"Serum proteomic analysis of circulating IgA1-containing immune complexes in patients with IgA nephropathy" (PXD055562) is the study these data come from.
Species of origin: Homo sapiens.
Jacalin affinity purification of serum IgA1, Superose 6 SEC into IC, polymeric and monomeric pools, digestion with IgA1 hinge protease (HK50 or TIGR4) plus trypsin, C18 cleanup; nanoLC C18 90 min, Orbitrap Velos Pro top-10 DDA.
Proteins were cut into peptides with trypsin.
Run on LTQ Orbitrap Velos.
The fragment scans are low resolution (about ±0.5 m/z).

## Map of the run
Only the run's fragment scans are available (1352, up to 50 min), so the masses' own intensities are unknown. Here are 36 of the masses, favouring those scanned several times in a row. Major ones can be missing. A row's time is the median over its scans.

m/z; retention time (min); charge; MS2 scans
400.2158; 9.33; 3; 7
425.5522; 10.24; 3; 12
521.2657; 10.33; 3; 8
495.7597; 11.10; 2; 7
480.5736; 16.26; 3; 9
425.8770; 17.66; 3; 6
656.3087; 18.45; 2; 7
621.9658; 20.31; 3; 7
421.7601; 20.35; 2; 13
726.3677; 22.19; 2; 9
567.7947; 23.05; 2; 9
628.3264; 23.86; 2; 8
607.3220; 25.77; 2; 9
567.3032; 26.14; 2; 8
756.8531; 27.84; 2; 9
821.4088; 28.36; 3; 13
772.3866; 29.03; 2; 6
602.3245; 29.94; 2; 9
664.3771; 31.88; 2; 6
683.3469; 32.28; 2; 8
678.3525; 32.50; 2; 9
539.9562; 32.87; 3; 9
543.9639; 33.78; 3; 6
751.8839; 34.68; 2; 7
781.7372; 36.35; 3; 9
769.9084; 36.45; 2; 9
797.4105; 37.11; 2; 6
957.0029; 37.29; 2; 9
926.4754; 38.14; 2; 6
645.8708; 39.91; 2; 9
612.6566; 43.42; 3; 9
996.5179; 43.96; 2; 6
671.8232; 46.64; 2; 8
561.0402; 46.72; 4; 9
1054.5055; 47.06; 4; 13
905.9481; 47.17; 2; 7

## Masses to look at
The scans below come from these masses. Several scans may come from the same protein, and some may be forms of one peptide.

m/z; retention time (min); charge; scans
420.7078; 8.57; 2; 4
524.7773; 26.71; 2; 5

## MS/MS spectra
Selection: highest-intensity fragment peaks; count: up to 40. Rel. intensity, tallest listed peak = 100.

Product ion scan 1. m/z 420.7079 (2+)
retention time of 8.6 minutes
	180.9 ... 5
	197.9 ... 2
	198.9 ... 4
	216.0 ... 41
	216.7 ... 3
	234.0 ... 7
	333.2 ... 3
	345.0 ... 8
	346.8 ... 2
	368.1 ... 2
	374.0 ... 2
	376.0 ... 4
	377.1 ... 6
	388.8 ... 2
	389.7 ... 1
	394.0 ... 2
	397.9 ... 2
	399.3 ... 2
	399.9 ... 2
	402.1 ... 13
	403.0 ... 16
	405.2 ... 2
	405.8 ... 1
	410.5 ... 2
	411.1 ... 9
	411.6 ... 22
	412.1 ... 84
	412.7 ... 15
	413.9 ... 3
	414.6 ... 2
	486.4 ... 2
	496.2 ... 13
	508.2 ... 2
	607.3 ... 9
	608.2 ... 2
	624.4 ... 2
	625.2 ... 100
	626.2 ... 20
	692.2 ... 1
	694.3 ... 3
Proposed sequence: SKADYEK
Probability correct: 90%
Protein: Immunoglobulin kappa constant (IGKC, P01834) (or a close relative)
Ions assigned:
y5	625.2
prec-H2O 2+	412.1
b2	216.0
y5 iso1	626.2
b4	402.1
y5-H2O	607.3
y6 2+	377.1
b2-NH3	198.9
b6	694.3

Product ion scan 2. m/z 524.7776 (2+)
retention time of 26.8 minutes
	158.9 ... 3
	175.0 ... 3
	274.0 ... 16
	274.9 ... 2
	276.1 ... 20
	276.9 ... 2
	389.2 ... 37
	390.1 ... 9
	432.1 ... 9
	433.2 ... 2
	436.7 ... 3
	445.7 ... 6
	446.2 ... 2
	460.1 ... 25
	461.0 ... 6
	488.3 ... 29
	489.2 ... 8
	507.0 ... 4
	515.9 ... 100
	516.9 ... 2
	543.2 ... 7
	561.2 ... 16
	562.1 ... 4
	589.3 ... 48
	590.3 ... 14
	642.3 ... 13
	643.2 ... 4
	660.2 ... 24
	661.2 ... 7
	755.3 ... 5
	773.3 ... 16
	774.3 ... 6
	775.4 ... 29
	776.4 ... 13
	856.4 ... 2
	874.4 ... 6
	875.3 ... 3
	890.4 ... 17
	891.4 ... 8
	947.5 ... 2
Proposed sequence: CALTVEKER
Probability correct: 70%
Other candidates: CATLVEKER, probability 15%; none of these, probability 15%
Protein: FYVE and coiled-coil domain-containing protein 1 (FYCO1, Q9BQS8), if the peptide is right
Ions assigned (top candidate):
prec-H2O 2+	515.9
b4	389.2
b5	488.3
y5	660.2
y4	561.2
y5-H2O	642.3
y3	432.1
b4 iso1	390.1
b5 iso1	489.2
y5 iso1	661.2
y4-H2O	543.2
y4 iso1	562.1
y3 iso1	433.2

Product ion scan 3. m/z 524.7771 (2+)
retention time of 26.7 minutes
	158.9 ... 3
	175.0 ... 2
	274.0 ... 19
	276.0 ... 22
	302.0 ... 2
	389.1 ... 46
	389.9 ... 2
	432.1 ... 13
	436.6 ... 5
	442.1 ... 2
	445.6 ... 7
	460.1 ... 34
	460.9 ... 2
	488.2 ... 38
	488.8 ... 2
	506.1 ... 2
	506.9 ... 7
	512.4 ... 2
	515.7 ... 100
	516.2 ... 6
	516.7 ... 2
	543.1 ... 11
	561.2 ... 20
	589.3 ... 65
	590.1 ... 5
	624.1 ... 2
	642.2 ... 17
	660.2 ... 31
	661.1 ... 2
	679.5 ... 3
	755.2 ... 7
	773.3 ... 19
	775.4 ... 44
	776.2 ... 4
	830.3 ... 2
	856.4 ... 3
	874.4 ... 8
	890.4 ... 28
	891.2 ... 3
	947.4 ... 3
Proposed sequence: CALTVEKER
Probability correct: 55%
Other candidates: CATLVEKER, probability 10%; none of these, probability 35%
Protein: FYVE and coiled-coil domain-containing protein 1 (FYCO1, Q9BQS8), if the peptide is right
Ions assigned (top candidate):
prec-H2O 2+	515.7
b4	389.1
b5	488.2
y5	660.2
y4	561.2
y5-H2O	642.2
y3	432.1
y4-H2O	543.1
y7 or b8	874.4
y5 iso1	661.1

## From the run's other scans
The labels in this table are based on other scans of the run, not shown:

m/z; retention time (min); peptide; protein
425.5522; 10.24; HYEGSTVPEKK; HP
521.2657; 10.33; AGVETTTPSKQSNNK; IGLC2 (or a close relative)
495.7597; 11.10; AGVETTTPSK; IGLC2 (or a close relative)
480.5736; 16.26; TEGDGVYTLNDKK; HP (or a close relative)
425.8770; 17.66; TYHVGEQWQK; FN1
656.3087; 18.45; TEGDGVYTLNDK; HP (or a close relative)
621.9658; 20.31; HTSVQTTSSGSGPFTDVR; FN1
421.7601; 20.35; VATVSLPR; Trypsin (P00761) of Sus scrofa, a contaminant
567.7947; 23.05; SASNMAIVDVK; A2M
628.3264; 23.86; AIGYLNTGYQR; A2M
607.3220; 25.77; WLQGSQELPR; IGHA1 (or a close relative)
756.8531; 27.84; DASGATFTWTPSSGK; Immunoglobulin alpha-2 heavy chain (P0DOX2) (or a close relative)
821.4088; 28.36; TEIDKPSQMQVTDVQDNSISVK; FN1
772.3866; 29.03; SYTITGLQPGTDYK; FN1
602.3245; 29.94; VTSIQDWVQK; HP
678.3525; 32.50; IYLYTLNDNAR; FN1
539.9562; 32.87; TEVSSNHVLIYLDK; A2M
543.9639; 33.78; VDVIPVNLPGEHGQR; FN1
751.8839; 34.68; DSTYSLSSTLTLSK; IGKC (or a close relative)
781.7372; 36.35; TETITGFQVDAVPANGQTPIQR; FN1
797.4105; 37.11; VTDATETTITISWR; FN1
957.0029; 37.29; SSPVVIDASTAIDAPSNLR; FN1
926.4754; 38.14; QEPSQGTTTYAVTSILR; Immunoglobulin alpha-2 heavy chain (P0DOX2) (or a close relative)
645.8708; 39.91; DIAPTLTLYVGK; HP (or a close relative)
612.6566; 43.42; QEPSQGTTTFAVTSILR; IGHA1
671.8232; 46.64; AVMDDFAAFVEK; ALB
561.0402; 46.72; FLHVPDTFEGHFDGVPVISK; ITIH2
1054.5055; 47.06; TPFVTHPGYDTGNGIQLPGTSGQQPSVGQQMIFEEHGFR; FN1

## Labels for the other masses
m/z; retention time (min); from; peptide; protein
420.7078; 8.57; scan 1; SKADYEK; IGKC (or a close relative)
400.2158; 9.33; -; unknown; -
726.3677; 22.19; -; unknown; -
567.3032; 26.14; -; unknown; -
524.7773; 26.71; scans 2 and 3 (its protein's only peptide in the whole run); CALTVEKER (uncertain); FYCO1, if the peptide is right (rests on one peptide)
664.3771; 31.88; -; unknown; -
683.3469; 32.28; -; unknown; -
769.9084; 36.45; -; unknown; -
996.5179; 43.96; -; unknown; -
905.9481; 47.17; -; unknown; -